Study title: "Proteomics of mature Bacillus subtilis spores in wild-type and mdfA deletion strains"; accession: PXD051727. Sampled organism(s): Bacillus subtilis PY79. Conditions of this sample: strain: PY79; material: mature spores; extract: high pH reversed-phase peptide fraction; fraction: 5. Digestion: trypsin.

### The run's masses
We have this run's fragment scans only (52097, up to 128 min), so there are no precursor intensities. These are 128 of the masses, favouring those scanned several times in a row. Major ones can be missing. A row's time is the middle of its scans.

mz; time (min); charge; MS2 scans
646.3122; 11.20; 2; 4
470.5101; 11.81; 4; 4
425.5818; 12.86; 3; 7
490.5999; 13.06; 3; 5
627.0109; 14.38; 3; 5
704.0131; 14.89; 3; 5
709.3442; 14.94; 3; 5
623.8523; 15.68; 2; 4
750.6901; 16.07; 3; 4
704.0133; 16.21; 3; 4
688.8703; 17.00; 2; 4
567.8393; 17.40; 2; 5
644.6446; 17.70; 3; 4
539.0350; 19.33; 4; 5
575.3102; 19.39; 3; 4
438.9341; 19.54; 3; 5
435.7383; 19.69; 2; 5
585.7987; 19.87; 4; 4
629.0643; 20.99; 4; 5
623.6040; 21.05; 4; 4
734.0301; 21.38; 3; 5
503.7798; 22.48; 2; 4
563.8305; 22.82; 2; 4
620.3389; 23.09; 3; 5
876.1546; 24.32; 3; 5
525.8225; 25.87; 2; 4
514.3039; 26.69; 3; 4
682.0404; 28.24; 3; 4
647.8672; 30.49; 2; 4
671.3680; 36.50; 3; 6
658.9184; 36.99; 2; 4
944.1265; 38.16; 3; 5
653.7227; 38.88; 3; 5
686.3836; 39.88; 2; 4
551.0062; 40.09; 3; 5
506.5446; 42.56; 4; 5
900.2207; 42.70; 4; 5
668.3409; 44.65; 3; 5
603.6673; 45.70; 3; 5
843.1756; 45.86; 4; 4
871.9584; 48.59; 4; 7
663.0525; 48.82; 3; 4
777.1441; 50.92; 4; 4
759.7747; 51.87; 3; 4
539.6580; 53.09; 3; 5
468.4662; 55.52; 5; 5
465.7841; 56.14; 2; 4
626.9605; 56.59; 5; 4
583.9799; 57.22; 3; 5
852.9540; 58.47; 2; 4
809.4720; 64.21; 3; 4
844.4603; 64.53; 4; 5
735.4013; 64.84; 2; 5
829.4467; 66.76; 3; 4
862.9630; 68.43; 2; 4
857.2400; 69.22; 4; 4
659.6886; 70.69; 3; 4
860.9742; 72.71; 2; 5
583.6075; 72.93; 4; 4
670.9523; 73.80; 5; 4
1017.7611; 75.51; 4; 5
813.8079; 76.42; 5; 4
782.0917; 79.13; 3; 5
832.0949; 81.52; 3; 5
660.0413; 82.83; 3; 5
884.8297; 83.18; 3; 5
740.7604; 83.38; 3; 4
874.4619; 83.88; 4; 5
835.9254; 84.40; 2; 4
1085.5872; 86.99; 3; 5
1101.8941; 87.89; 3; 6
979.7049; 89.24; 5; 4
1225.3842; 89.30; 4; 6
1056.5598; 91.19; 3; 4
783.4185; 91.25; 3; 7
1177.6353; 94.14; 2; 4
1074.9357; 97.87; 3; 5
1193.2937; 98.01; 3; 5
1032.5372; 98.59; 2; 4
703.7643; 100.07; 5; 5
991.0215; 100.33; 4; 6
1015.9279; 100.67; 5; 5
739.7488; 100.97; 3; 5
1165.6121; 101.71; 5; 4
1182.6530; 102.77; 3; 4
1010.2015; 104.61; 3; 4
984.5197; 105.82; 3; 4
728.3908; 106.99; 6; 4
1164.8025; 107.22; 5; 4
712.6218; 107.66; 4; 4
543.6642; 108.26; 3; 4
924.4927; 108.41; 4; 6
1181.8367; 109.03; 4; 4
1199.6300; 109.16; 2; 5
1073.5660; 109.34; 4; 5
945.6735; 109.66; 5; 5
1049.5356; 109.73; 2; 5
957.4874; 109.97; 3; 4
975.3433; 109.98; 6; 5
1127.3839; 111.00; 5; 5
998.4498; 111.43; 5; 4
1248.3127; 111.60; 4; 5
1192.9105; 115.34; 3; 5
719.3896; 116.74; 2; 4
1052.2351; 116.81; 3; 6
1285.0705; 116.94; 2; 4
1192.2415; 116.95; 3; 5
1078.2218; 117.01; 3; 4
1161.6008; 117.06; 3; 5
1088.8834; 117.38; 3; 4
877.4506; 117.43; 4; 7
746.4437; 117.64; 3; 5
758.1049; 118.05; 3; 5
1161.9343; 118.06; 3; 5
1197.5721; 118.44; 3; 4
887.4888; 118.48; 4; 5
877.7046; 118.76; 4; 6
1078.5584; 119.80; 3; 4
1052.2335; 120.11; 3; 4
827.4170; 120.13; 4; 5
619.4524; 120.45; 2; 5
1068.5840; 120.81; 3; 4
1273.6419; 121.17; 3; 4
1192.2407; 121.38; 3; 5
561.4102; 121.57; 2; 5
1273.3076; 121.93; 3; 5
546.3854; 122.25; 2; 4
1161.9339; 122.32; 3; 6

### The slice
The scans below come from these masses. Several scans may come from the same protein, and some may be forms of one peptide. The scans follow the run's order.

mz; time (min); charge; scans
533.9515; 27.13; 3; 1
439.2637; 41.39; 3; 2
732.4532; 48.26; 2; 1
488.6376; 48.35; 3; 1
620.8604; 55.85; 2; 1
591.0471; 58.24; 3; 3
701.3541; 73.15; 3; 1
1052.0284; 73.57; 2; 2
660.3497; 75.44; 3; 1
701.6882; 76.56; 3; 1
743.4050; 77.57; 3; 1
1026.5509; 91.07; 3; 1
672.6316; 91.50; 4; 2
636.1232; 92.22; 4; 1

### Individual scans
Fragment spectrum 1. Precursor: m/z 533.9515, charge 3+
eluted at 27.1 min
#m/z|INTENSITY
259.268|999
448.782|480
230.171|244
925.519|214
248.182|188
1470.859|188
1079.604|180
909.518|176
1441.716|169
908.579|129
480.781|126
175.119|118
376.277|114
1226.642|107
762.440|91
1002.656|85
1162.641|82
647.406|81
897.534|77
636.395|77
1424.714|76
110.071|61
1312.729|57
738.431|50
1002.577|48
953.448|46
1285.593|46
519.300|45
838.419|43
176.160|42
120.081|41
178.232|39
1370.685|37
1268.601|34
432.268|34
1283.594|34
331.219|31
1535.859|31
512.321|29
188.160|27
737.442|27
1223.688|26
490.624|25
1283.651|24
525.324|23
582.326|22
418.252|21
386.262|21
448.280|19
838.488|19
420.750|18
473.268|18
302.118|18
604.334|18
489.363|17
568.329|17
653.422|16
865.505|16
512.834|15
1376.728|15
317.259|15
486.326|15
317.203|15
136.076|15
Suggested sequence: (+229.16)-STTFGDDK(+229.16)DR (probable, 90%)
Source protein: Arginine--tRNA ligase (argS, P46906)
Marked peaks: y1+ = 175.119; y3+ = 647.406; y4+ = 762.440; y9+ = 1283.651; b1+ = 317.203; b2+ = 418.252; b3+ = 519.300; b6+ = 838.419; b7+ = 953.448; F immonium = 120.081; intact tag = 230.171

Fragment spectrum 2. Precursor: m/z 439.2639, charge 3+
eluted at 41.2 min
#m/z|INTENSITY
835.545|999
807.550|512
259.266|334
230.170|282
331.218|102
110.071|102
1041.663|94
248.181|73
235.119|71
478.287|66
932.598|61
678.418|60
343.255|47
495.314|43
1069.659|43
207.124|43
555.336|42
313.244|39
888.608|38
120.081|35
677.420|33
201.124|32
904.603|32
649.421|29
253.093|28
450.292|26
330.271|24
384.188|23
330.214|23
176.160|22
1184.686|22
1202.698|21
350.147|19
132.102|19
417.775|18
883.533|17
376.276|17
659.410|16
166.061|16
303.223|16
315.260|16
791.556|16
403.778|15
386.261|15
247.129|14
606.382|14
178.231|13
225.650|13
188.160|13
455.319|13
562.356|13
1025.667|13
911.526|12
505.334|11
Suggested sequence: (+229.16)-TFK(+229.16)PHDL (confident, 99%)
Source protein: Uncharacterized protein YtzL (ytzL, C0H3Q2)
Marked peaks: y1+ = 132.102; y2+ = 247.129; y3+ = 384.188; b1+ = 331.218; b2+ = 478.287; b3+ = 835.545; b4+ = 932.598; b5+ = 1069.659; b6+ = 1184.686; a1+ = 303.223; a2+ = 450.292; a3+ = 807.550; a4+ = 904.603; a5+ = 1041.663; internal PH-CO = 207.124; internal PH = 235.119; internal HD = 253.093; internal PHD = 350.147; internal K(+229.16)P = 455.319; internal FK(+229.16) = 505.334; H immonium = 110.071; F immonium = 120.081; intact tag = 230.170

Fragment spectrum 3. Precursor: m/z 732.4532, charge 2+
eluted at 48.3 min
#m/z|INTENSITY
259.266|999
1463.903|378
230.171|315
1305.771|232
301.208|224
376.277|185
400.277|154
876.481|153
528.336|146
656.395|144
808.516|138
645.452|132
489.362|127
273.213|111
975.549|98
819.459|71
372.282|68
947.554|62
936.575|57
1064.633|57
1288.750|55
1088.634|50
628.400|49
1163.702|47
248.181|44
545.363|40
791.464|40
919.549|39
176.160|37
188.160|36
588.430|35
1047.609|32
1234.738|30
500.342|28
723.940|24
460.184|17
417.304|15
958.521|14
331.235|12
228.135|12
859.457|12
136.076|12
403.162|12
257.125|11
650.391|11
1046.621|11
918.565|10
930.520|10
Suggested sequence: (+229.16)-AVQQYGVLK(+229.16) (confident, 99%)
Source protein: Uncharacterized protein YukJ (yukJ, C0SPB1)
Marked peaks: y1+ = 376.277; y2+ = 489.362; y3+ = 588.430; y4+ = 645.452; y5+ = 808.516; y6+ = 936.575; y7+ = 1064.633; y8+ = 1163.702; b1+ = 301.208; b2+ = 400.277; b3+ = 528.336; b4+ = 656.395; b5+ = 819.459; b6+ = 876.481; b7+ = 975.549; b8+ = 1088.634; y6-NH3+ = 919.549; y7-NH3+ = 1047.609; b6-NH3+ = 859.457; b7-NH3+ = 958.521; a1+ = 273.213; a2+ = 372.282; a3+ = 500.342; a4+ = 628.400; a5+ = 791.464; a7+ = 947.554; precursor-NH3++ = 723.940; precursor+ = 1463.903; internal VQ = 228.135; internal QQ = 257.125; Y immonium = 136.076; intact tag = 230.171

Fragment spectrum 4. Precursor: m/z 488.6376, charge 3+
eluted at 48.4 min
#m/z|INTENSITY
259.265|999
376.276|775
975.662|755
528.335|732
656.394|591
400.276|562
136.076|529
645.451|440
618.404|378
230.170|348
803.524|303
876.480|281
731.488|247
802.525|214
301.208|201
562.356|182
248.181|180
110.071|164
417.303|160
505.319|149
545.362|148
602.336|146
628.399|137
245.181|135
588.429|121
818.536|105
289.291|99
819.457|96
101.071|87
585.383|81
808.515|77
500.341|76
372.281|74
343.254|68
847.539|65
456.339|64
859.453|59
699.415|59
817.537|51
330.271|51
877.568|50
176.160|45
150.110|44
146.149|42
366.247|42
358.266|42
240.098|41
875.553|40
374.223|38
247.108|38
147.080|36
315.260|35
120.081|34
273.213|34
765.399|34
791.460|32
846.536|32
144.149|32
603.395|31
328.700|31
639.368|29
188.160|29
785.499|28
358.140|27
The same neutral mass as scan 3, in a different charge state and at about the same time. Shared peaks include scan 3's b3+, b4+, b5+, b6+, y1+, y3+, y4+ and y5+.
Suggested sequence: (+229.16)-AVQQYGVLK(+229.16) (confident, 99%)
Source protein: Uncharacterized protein YukJ (yukJ, C0SPB1)
Marked peaks: y1+ = 376.276; y2++ = 245.181; y3+ = 588.429; y4+ = 645.451; y5+ = 808.515; b1+ = 301.208; b2+ = 400.276; b3+ = 528.335; b4+ = 656.394; b5+ = 819.457; b6+ = 876.480; y1-H2O+ = 358.266; b4-NH3+ = 639.368; b6-NH3+ = 859.453; a1+ = 273.213; a2+ = 372.281; a3+ = 500.341; a4+ = 628.399; a5+ = 791.460; Q immonium = 101.071; Y immonium = 136.076; intact tag = 230.170

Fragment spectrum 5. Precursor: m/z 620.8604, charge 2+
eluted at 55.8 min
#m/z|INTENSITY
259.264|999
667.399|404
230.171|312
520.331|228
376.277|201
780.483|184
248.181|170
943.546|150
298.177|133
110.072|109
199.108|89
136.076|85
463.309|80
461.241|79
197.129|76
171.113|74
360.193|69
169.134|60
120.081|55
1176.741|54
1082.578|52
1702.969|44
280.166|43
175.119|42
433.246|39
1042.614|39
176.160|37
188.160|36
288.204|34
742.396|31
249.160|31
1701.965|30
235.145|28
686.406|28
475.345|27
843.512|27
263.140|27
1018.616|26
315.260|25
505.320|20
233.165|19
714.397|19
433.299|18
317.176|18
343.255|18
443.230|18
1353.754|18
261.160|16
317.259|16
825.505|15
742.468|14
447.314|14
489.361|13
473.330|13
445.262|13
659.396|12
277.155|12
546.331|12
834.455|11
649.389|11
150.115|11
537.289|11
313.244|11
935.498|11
Suggested sequence: TPVYIFGSK(+229.16) (confident, 99%)
Source protein: Uncharacterized protein YukJ (yukJ, C0SPB1)
Marked peaks: y1+ = 376.277; y2+ = 463.309; y3+ = 520.331; y4+ = 667.399; y5+ = 780.483; y6+ = 943.546; y7+ = 1042.614; b2+ = 199.108; b3+ = 298.177; b4+ = 461.241; y4-H2O+ = 649.389; b3-H2O+ = 280.166; b4-H2O+ = 443.230; a2+ = 171.113; a4+ = 433.246; internal PV-CO = 169.134; internal PV = 197.129; internal IF-CO = 233.165; internal VY-CO = 235.145; internal YI-CO = 249.160; internal IF = 261.160; internal VY = 263.140; internal YI = 277.155; internal PVY = 360.193; F immonium = 120.081; Y immonium = 136.076; intact tag = 230.171

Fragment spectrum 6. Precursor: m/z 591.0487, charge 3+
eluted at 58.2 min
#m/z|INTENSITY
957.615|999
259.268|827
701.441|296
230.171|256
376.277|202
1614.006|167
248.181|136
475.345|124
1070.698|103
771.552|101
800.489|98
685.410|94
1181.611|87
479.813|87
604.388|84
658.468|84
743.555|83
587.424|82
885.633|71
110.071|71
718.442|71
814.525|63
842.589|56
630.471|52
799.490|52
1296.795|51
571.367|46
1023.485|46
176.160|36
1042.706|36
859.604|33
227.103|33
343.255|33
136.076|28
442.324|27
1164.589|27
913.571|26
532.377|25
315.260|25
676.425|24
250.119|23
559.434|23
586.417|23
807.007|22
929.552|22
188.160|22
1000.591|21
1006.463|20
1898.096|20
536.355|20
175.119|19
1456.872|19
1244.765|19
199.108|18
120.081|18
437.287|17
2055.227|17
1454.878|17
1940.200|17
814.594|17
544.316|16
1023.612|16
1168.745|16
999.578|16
Suggested sequence: (+229.16)-K(+229.16)ALADLPEVK(+229.16) (confident, 99%)
Source protein: Fe-S protein maturation auxiliary factor YitW (yitW, P70949)
Marked peaks: y1+ = 376.277; y2+ = 475.345; y3+ = 604.388; y4+ = 701.441; y5+ = 814.525; y6+ = 929.552; y7+ = 1000.591; b1+ = 587.424; b2+ = 658.468; b3+ = 771.552; b4+ = 842.589; b5+ = 957.615; b6+ = 1070.698; b8+ = 1296.795; a1+ = 559.434; a2+ = 630.471; a3+ = 743.555; a4+ = 814.594; a6+ = 1042.706; internal PE-CO = 199.108; internal PE = 227.103; intact tag = 230.171

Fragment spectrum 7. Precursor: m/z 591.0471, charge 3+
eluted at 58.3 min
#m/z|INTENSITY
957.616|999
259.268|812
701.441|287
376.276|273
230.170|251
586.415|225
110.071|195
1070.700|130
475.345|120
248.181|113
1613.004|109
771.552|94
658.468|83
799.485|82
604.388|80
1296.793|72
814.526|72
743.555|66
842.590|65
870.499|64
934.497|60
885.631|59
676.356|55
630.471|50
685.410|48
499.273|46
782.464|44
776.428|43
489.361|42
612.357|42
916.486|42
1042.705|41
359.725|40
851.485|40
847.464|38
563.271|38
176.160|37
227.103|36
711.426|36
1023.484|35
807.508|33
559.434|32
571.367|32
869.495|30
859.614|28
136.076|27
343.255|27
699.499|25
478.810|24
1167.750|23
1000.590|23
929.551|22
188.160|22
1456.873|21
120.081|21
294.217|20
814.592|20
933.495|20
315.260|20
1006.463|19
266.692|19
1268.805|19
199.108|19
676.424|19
Same precursor as scan 6 and at about the same time. Shared peaks include that scan's b8+, y1+, y2+, y3+, y4+, y5+, y6+ and y7+.
Suggested sequence: (+229.16)-K(+229.16)ALADLPEVK(+229.16) (confident, 99%)
Source protein: Fe-S protein maturation auxiliary factor YitW (yitW, P70949)
Marked peaks: y1+ = 376.276; y2+ = 475.345; y3+ = 604.388; y4+ = 701.441; y5+ = 814.526; y6+ = 929.551; y7+ = 1000.590; b1++ = 294.217; b2+ = 658.468; b3+ = 771.552; b4+ = 842.590; b5+ = 957.616; b6+ = 1070.700; b7+ = 1167.750; b8+ = 1296.793; a1+ = 559.434; a2+ = 630.471; a3+ = 743.555; a4+ = 814.592; a6+ = 1042.705; a8+ = 1268.805; internal PE-CO = 199.108; internal PE = 227.103; intact tag = 230.170

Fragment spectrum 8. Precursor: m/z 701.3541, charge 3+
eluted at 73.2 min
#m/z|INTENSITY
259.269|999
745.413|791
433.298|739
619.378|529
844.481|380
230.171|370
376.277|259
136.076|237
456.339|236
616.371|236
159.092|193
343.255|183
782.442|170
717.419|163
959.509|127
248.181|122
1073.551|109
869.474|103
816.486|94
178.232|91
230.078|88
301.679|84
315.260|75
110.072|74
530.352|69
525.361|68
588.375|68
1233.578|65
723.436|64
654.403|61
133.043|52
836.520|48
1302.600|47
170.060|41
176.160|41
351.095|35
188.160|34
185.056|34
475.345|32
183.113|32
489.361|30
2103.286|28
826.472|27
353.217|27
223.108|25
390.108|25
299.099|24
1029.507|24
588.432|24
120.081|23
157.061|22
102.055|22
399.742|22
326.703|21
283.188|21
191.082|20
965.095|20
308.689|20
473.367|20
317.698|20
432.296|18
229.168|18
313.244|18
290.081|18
Suggested sequence: (+229.16)-ILC(+57.02)EVN(+0.98)NC(+57.02)SYWGK(+229.16) (confident, 98%)
Source protein: Uncharacterized protein YtzL (ytzL, C0H3Q2)
Marked peaks: y1+ = 376.277; y2+ = 433.298; y3+ = 619.378; y4+ = 782.442; y5+ = 869.474; y6+ = 1029.507; b1+ = 343.255; b2+ = 456.339; b3+ = 616.371; b4+ = 745.413; b5+ = 844.481; b6+ = 959.509; b7+ = 1073.551; b8+ = 1233.578; y3-NH3++ = 301.679; b5-H2O+ = 826.472; b9-H2O+ = 1302.600; a1+ = 315.260; a3+ = 588.375; a4+ = 717.419; a5+ = 816.486; internal N(+0.98)N = 230.078; internal C(+57.02)E = 290.081; internal N(+0.98)NC(+57.02) = 390.108; E immonium = 102.055; C(cam) immonium = 133.043; Y immonium = 136.076; W immonium = 159.092; intact tag = 230.171

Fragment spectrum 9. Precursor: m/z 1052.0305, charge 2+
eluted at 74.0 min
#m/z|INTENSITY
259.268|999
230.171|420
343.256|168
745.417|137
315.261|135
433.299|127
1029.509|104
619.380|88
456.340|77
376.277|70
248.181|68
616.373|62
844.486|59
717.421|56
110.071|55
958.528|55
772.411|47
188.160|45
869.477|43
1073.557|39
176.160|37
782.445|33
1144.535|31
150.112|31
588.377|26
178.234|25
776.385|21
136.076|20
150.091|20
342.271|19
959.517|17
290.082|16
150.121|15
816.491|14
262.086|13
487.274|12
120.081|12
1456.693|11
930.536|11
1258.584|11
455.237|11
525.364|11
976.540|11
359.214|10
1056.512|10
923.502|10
Suggested sequence: (+229.16)-ILC(+57.02)EVNN(+0.98)C(+57.02)SYWGK(+229.16) selected as M+1 (probable, 90%)
Source protein: Uncharacterized protein YtzL (ytzL, C0H3Q2)
Marked peaks: y1+ = 376.277; y2+ = 433.299; y3+ = 619.380; y4+ = 782.445; y5+ = 869.477; y6+ = 1029.509; y7+ = 1144.535; y8+ = 1258.584; b1+ = 343.256; b2+ = 456.340; b3+ = 616.373; b4+ = 745.417; b5+ = 844.486; b6+ = 958.528; b7+ = 1073.557; a1+ = 315.261; a3+ = 588.377; a4+ = 717.421; a5+ = 816.491; a6+ = 930.536; Y immonium = 136.076; intact tag = 230.171

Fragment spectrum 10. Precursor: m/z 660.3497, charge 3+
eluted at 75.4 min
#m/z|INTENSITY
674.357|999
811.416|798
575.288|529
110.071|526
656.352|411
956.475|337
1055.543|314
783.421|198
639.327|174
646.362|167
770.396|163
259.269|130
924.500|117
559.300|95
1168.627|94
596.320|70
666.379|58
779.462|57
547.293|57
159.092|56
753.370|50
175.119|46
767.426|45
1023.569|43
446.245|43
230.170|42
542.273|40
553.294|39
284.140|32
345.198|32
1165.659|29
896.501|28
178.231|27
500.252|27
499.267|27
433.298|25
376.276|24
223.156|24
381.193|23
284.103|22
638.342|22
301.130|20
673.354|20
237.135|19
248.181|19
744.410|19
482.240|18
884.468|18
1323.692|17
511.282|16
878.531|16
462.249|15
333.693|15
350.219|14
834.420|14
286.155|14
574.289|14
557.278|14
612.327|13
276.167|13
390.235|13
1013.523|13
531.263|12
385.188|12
Suggested sequence: (+229.16)-DTEVHIVWNPPWTR (confident, 99%)
Source protein: Fe-S protein maturation auxiliary factor YitW (yitW, P70949)
Marked peaks: y1+ = 175.119; y2+ = 276.167; y3+ = 462.249; y4+ = 559.300; y5+ = 656.352; y6+ = 770.396; y7+ = 956.475; y8+ = 1055.543; y9+ = 1168.627; b1+ = 345.198; b2+ = 446.245; b3+ = 575.288; b4+ = 674.357; b5+ = 811.416; b6+ = 924.500; b7+ = 1023.569; b9+ = 1323.692; y4-NH3+ = 542.273; y5-H2O+ = 638.342; y5-NH3+ = 639.327; y6-NH3+ = 753.370; b3-H2O+ = 557.278; b8-H2O++ = 596.320; a3+ = 547.293; a4+ = 646.362; a5+ = 783.421; a6+ = 896.501; internal VH = 237.135; internal PW = 284.140; internal VW = 286.155; internal WN = 301.130; internal VHI = 350.219; internal PPW = 381.193; internal PWT = 385.188; internal PPWT = 482.240; H immonium = 110.071; W immonium = 159.092; intact tag = 230.170

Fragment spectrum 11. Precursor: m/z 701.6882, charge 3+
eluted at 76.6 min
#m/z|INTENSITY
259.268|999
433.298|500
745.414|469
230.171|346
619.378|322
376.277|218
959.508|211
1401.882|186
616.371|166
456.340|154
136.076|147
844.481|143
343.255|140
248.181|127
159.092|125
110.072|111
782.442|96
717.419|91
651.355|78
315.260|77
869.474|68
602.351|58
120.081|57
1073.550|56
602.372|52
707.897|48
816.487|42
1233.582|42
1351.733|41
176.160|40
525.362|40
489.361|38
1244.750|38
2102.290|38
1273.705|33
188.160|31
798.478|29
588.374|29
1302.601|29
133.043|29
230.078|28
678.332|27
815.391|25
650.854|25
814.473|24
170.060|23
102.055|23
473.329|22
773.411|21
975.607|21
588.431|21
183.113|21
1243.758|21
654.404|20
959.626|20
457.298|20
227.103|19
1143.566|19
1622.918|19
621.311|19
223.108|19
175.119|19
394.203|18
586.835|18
Suggested sequence: (+229.16)-ILC(+57.02)EVN(+0.98)NC(+57.02)SYWGK(+229.16) selected as M+1 (probable, 90%)
Source protein: Uncharacterized protein YtzL (ytzL, C0H3Q2)
Marked peaks: y1+ = 376.277; y2+ = 433.298; y3+ = 619.378; y4+ = 782.442; y5+ = 869.474; b1+ = 343.255; b2+ = 456.340; b3+ = 616.371; b4+ = 745.414; b5+ = 844.481; b6+ = 959.508; b7+ = 1073.550; b8+ = 1233.582; y3-NH3+ = 602.351; b9-H2O+ = 1302.601; a1+ = 315.260; a3+ = 588.374; a4+ = 717.419; a5+ = 816.487; internal N(+0.98)N = 230.078; E immonium = 102.055; C(cam) immonium = 133.043; Y immonium = 136.076; W immonium = 159.092; intact tag = 230.171

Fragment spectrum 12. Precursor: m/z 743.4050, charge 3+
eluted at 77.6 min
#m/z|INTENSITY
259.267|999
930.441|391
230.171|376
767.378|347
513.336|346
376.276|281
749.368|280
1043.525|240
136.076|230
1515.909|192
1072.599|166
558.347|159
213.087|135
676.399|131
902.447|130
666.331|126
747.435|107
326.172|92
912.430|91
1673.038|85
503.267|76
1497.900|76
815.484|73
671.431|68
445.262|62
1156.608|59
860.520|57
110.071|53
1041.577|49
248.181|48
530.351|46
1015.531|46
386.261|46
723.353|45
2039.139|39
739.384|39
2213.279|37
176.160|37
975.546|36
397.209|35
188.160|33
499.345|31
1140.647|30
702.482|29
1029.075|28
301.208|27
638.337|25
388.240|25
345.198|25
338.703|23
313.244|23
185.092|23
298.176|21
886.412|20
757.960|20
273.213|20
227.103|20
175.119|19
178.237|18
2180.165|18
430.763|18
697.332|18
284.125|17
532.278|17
Suggested sequence: (+229.16)-DGTYTYLLPDIAYHK(+229.16) (confident, 99%)
Source protein: Arginine--tRNA ligase (argS, P46906)
Marked peaks: y1+ = 376.276; y2+ = 513.336; y3+ = 676.399; y3++ = 338.703; y4+ = 747.435; y5+ = 860.520; y5++ = 430.763; y6+ = 975.546; y7+ = 1072.599; b1+ = 345.198; b3+ = 503.267; b4+ = 666.331; b5+ = 767.378; b6+ = 930.441; b7+ = 1043.525; b8+ = 1156.608; b5-H2O+ = 749.368; b6-H2O+ = 912.430; a4+ = 638.337; a5+ = 739.384; a6+ = 902.447; a7+ = 1015.531; internal PD-CO = 185.092; internal PD = 213.087; internal LPD = 326.172; internal PDIA = 397.209; internal PDIAYH = 697.332; H immonium = 110.071; Y immonium = 136.076; intact tag = 230.171

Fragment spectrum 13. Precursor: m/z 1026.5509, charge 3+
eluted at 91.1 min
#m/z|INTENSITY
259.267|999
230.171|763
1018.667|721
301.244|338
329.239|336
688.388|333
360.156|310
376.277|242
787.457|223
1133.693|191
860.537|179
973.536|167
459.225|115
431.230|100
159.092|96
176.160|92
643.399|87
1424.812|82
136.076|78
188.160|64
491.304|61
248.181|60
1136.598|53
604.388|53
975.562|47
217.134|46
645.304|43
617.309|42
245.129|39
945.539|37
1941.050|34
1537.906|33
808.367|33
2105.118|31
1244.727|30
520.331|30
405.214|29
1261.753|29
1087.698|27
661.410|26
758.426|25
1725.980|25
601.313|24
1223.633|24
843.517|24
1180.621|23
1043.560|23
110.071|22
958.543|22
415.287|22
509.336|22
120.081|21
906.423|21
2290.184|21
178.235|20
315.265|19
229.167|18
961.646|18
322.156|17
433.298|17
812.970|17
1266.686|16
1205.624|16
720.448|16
Suggested sequence: (+229.16)-VPFDVWYSETSLYQN(+0.98)GK(+229.16)IDK(+229.16) (confident, 99%)
Source protein: Arginine--tRNA ligase (argS, P46906)
Marked peaks: y1+ = 376.277; y2+ = 491.304; y3+ = 604.388; y4+ = 961.646; y5+ = 1018.667; y6+ = 1133.693; y7+ = 1261.753; y8+ = 1424.812; y9+ = 1537.906; y10++ = 812.970; y11+ = 1725.980; y14+ = 2105.118; b1+ = 329.239; b4+ = 688.388; b5+ = 787.457; b6+ = 973.536; b7+ = 1136.598; b8+ = 1223.633; y7-NH3+ = 1244.727; b8-H2O+ = 1205.624; a1+ = 301.244; a6+ = 945.539; internal PF-CO = 217.134; internal PF = 245.129; internal PFD = 360.156; internal LYQ = 405.214; internal GK(+229.16) = 415.287; internal PFDV = 459.225; internal N(+0.98)GK(+229.16)I = 643.399; internal PFDVW = 645.304; internal PFDVWY = 808.367; F immonium = 120.081; Y immonium = 136.076; W immonium = 159.092; intact tag = 230.171

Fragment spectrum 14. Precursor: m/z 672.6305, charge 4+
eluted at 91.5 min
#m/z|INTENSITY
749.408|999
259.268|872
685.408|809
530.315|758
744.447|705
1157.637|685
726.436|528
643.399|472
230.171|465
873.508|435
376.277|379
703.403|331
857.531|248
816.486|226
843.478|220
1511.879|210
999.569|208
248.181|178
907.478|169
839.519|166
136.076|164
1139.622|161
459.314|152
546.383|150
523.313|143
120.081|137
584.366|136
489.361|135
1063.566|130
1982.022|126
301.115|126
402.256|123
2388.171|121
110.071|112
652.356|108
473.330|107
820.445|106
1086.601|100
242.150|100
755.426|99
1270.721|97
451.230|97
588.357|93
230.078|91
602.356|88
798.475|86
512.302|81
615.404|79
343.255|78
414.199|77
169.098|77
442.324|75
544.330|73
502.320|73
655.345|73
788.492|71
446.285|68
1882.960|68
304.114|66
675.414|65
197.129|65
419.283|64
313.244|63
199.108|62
Suggested sequence: (+229.16)-ATQITLNN(+0.98)ALQLIGVSAPEK(+229.16)M(+15.99) (likely, 75%) or (+229.16)-ATQITLN(+0.98)NALQLIGVSAPEK(+229.16)M(+15.99) (unlikely, 25%)
Too few site-determining ions to place the modification firmly.
Source protein: Arginine--tRNA ligase (argS, P46906)
Marked peaks for the leading candidate: y2+ = 523.313; y3+ = 652.356; y4+ = 749.408; y5+ = 820.445; y6+ = 907.478; y8+ = 1063.566; b2+ = 402.256; b3+ = 530.315; b4+ = 643.399; b5+ = 744.447; b6+ = 857.531; b8+ = 1086.601; b9+ = 1157.637; b10+ = 1270.721; b12+ = 1511.879; y2-CH4SO+ = 459.314; y3-CH4SO+ = 588.357; y4-CH4SO+ = 685.408; y6-CH4SO+ = 843.478; y8-CH4SO+ = 999.569; b3-H2O+ = 512.302; b5-H2O+ = 726.436; b6-H2O+ = 839.519; b9-H2O+ = 1139.622; a3+ = 502.320; a4+ = 615.404; internal AP = 169.098; internal NN(+0.98) = 230.078; internal QI = 242.150; internal NN(+0.98)A = 301.115; internal LNN(+0.98)A = 414.199; internal PEK(+229.16) = 584.366; intact tag = 230.171

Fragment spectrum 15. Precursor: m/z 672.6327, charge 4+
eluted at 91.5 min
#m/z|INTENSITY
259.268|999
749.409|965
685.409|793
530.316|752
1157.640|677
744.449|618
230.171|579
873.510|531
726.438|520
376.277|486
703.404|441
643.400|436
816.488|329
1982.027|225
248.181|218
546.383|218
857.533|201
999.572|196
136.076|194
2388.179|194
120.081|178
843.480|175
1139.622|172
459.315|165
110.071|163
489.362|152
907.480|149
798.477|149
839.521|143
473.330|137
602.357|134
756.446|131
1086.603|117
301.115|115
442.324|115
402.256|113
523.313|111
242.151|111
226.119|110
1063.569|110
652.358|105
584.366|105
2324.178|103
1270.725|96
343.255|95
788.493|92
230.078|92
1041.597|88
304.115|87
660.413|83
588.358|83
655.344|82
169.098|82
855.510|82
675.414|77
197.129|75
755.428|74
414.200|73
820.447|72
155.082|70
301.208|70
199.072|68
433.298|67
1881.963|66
Suggested sequence: (+229.16)-ATQITLNN(+0.98)ALQLIGVSAPEK(+229.16)M(+15.99) (likely, 75%) or (+229.16)-ATQITLN(+0.98)NALQLIGVSAPEK(+229.16)M(+15.99) (unlikely, 25%)
Too few site-determining ions to place the modification firmly.
Source protein: Arginine--tRNA ligase (argS, P46906)
Marked peaks for the leading candidate: y2+ = 523.313; y3+ = 652.358; y4+ = 749.409; y5+ = 820.447; y6+ = 907.480; y8+ = 1063.569; b1+ = 301.208; b2+ = 402.256; b3+ = 530.316; b4+ = 643.400; b5+ = 744.449; b6+ = 857.533; b8+ = 1086.603; b9+ = 1157.640; b10+ = 1270.725; y2-CH4SO+ = 459.315; y3-CH4SO+ = 588.358; y4-CH4SO+ = 685.409; y5-CH4SO+ = 756.446; y6-CH4SO+ = 843.480; y8-CH4SO+ = 999.572; b5-H2O+ = 726.438; b6-H2O+ = 839.521; b9-H2O+ = 1139.622; internal NN(+0.98)A = 301.115; internal LNN(+0.98)A = 414.200; internal PEK(+229.16) = 584.366; intact tag = 230.171

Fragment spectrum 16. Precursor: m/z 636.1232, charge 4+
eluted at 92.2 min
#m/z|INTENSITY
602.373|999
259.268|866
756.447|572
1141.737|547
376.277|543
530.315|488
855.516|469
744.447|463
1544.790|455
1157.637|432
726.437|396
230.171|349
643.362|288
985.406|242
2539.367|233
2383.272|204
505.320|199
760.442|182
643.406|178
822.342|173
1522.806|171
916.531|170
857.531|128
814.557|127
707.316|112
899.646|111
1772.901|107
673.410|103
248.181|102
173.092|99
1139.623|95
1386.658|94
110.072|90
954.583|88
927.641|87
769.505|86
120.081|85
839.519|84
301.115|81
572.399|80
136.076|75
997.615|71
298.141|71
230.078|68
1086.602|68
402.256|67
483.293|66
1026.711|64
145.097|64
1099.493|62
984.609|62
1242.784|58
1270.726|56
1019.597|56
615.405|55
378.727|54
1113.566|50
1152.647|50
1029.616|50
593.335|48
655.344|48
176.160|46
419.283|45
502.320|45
Suggested sequence: (+229.16)-ATQITLN(+0.98)NALQLIGVSAPEK(+229.16) selected as M+1 (probable, 90%)
Source protein: Arginine--tRNA ligase (argS, P46906)
Marked peaks: y1+ = 376.277; y2+ = 505.320; y3+ = 602.373; y4+ = 673.410; y5+ = 760.442; y7+ = 916.531; y8+ = 1029.616; b2+ = 402.256; b3+ = 530.315; b5+ = 744.447; b6+ = 857.531; b8+ = 1086.602; b9+ = 1157.637; b10+ = 1270.726; b5-H2O+ = 726.437; b6-H2O+ = 839.519; b9-H2O+ = 1139.623; a3+ = 502.320; internal N(+0.98)N = 230.078; internal APE = 298.141; internal N(+0.98)NA = 301.115; intact tag = 230.171

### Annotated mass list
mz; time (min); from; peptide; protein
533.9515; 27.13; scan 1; (+229.16)-STTFGDDK(+229.16)DR; argS
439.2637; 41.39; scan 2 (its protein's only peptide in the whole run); (+229.16)-TFK(+229.16)PHDL; ytzL (rests on one peptide)
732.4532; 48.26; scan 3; (+229.16)-AVQQYGVLK(+229.16); yukJ
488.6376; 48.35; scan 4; (+229.16)-AVQQYGVLK(+229.16); yukJ
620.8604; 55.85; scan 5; TPVYIFGSK(+229.16); yukJ
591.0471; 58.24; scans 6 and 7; (+229.16)-K(+229.16)ALADLPEVK(+229.16); yitW
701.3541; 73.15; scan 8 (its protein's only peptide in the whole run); (+229.16)-ILC(+57.02)EVN(+0.98)NC(+57.02)SYWGK(+229.16); ytzL (rests on one peptide)
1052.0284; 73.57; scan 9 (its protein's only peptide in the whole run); (+229.16)-ILC(+57.02)EVNN(+0.98)C(+57.02)SYWGK(+229.16) selected as M+1; ytzL (rests on one peptide)
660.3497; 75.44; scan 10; (+229.16)-DTEVHIVWNPPWTR; yitW
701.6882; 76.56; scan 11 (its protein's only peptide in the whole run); (+229.16)-ILC(+57.02)EVN(+0.98)NC(+57.02)SYWGK(+229.16) selected as M+1; ytzL (rests on one peptide)
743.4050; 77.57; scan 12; (+229.16)-DGTYTYLLPDIAYHK(+229.16); argS
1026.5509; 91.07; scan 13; (+229.16)-VPFDVWYSETSLYQN(+0.98)GK(+229.16)IDK(+229.16); argS
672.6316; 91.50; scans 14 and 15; (+229.16)-ATQITLNN(+0.98)ALQLIGVSAPEK(+229.16)M(+15.99) (site uncertain); argS
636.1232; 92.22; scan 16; (+229.16)-ATQITLN(+0.98)NALQLIGVSAPEK(+229.16) selected as M+1; argS

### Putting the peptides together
- Scans 1, 12, 13, 14, 15 and 16: 5 peptides of Arginine--tRNA ligase (argS, P46906). These scans cover residues 255-274, 296-305, 311-325 and 536-556 of its 556 residues.
- Scans 2, 8, 9 and 11: 2 peptides of Uncharacterized protein YtzL (ytzL, C0H3Q2). These scans cover residues 5-17 and 46-52 of its 52 residues.
- Scans 3, 4 and 5: 2 peptides of Uncharacterized protein YukJ (yukJ, C0SPB1). These scans cover residues 2-10 and 132-140 of its 225 residues.
- Scans 6, 7 and 10: 2 peptides of Fe-S protein maturation auxiliary factor YitW (yitW, P70949). These scans cover residues 65-88 of its 102 residues.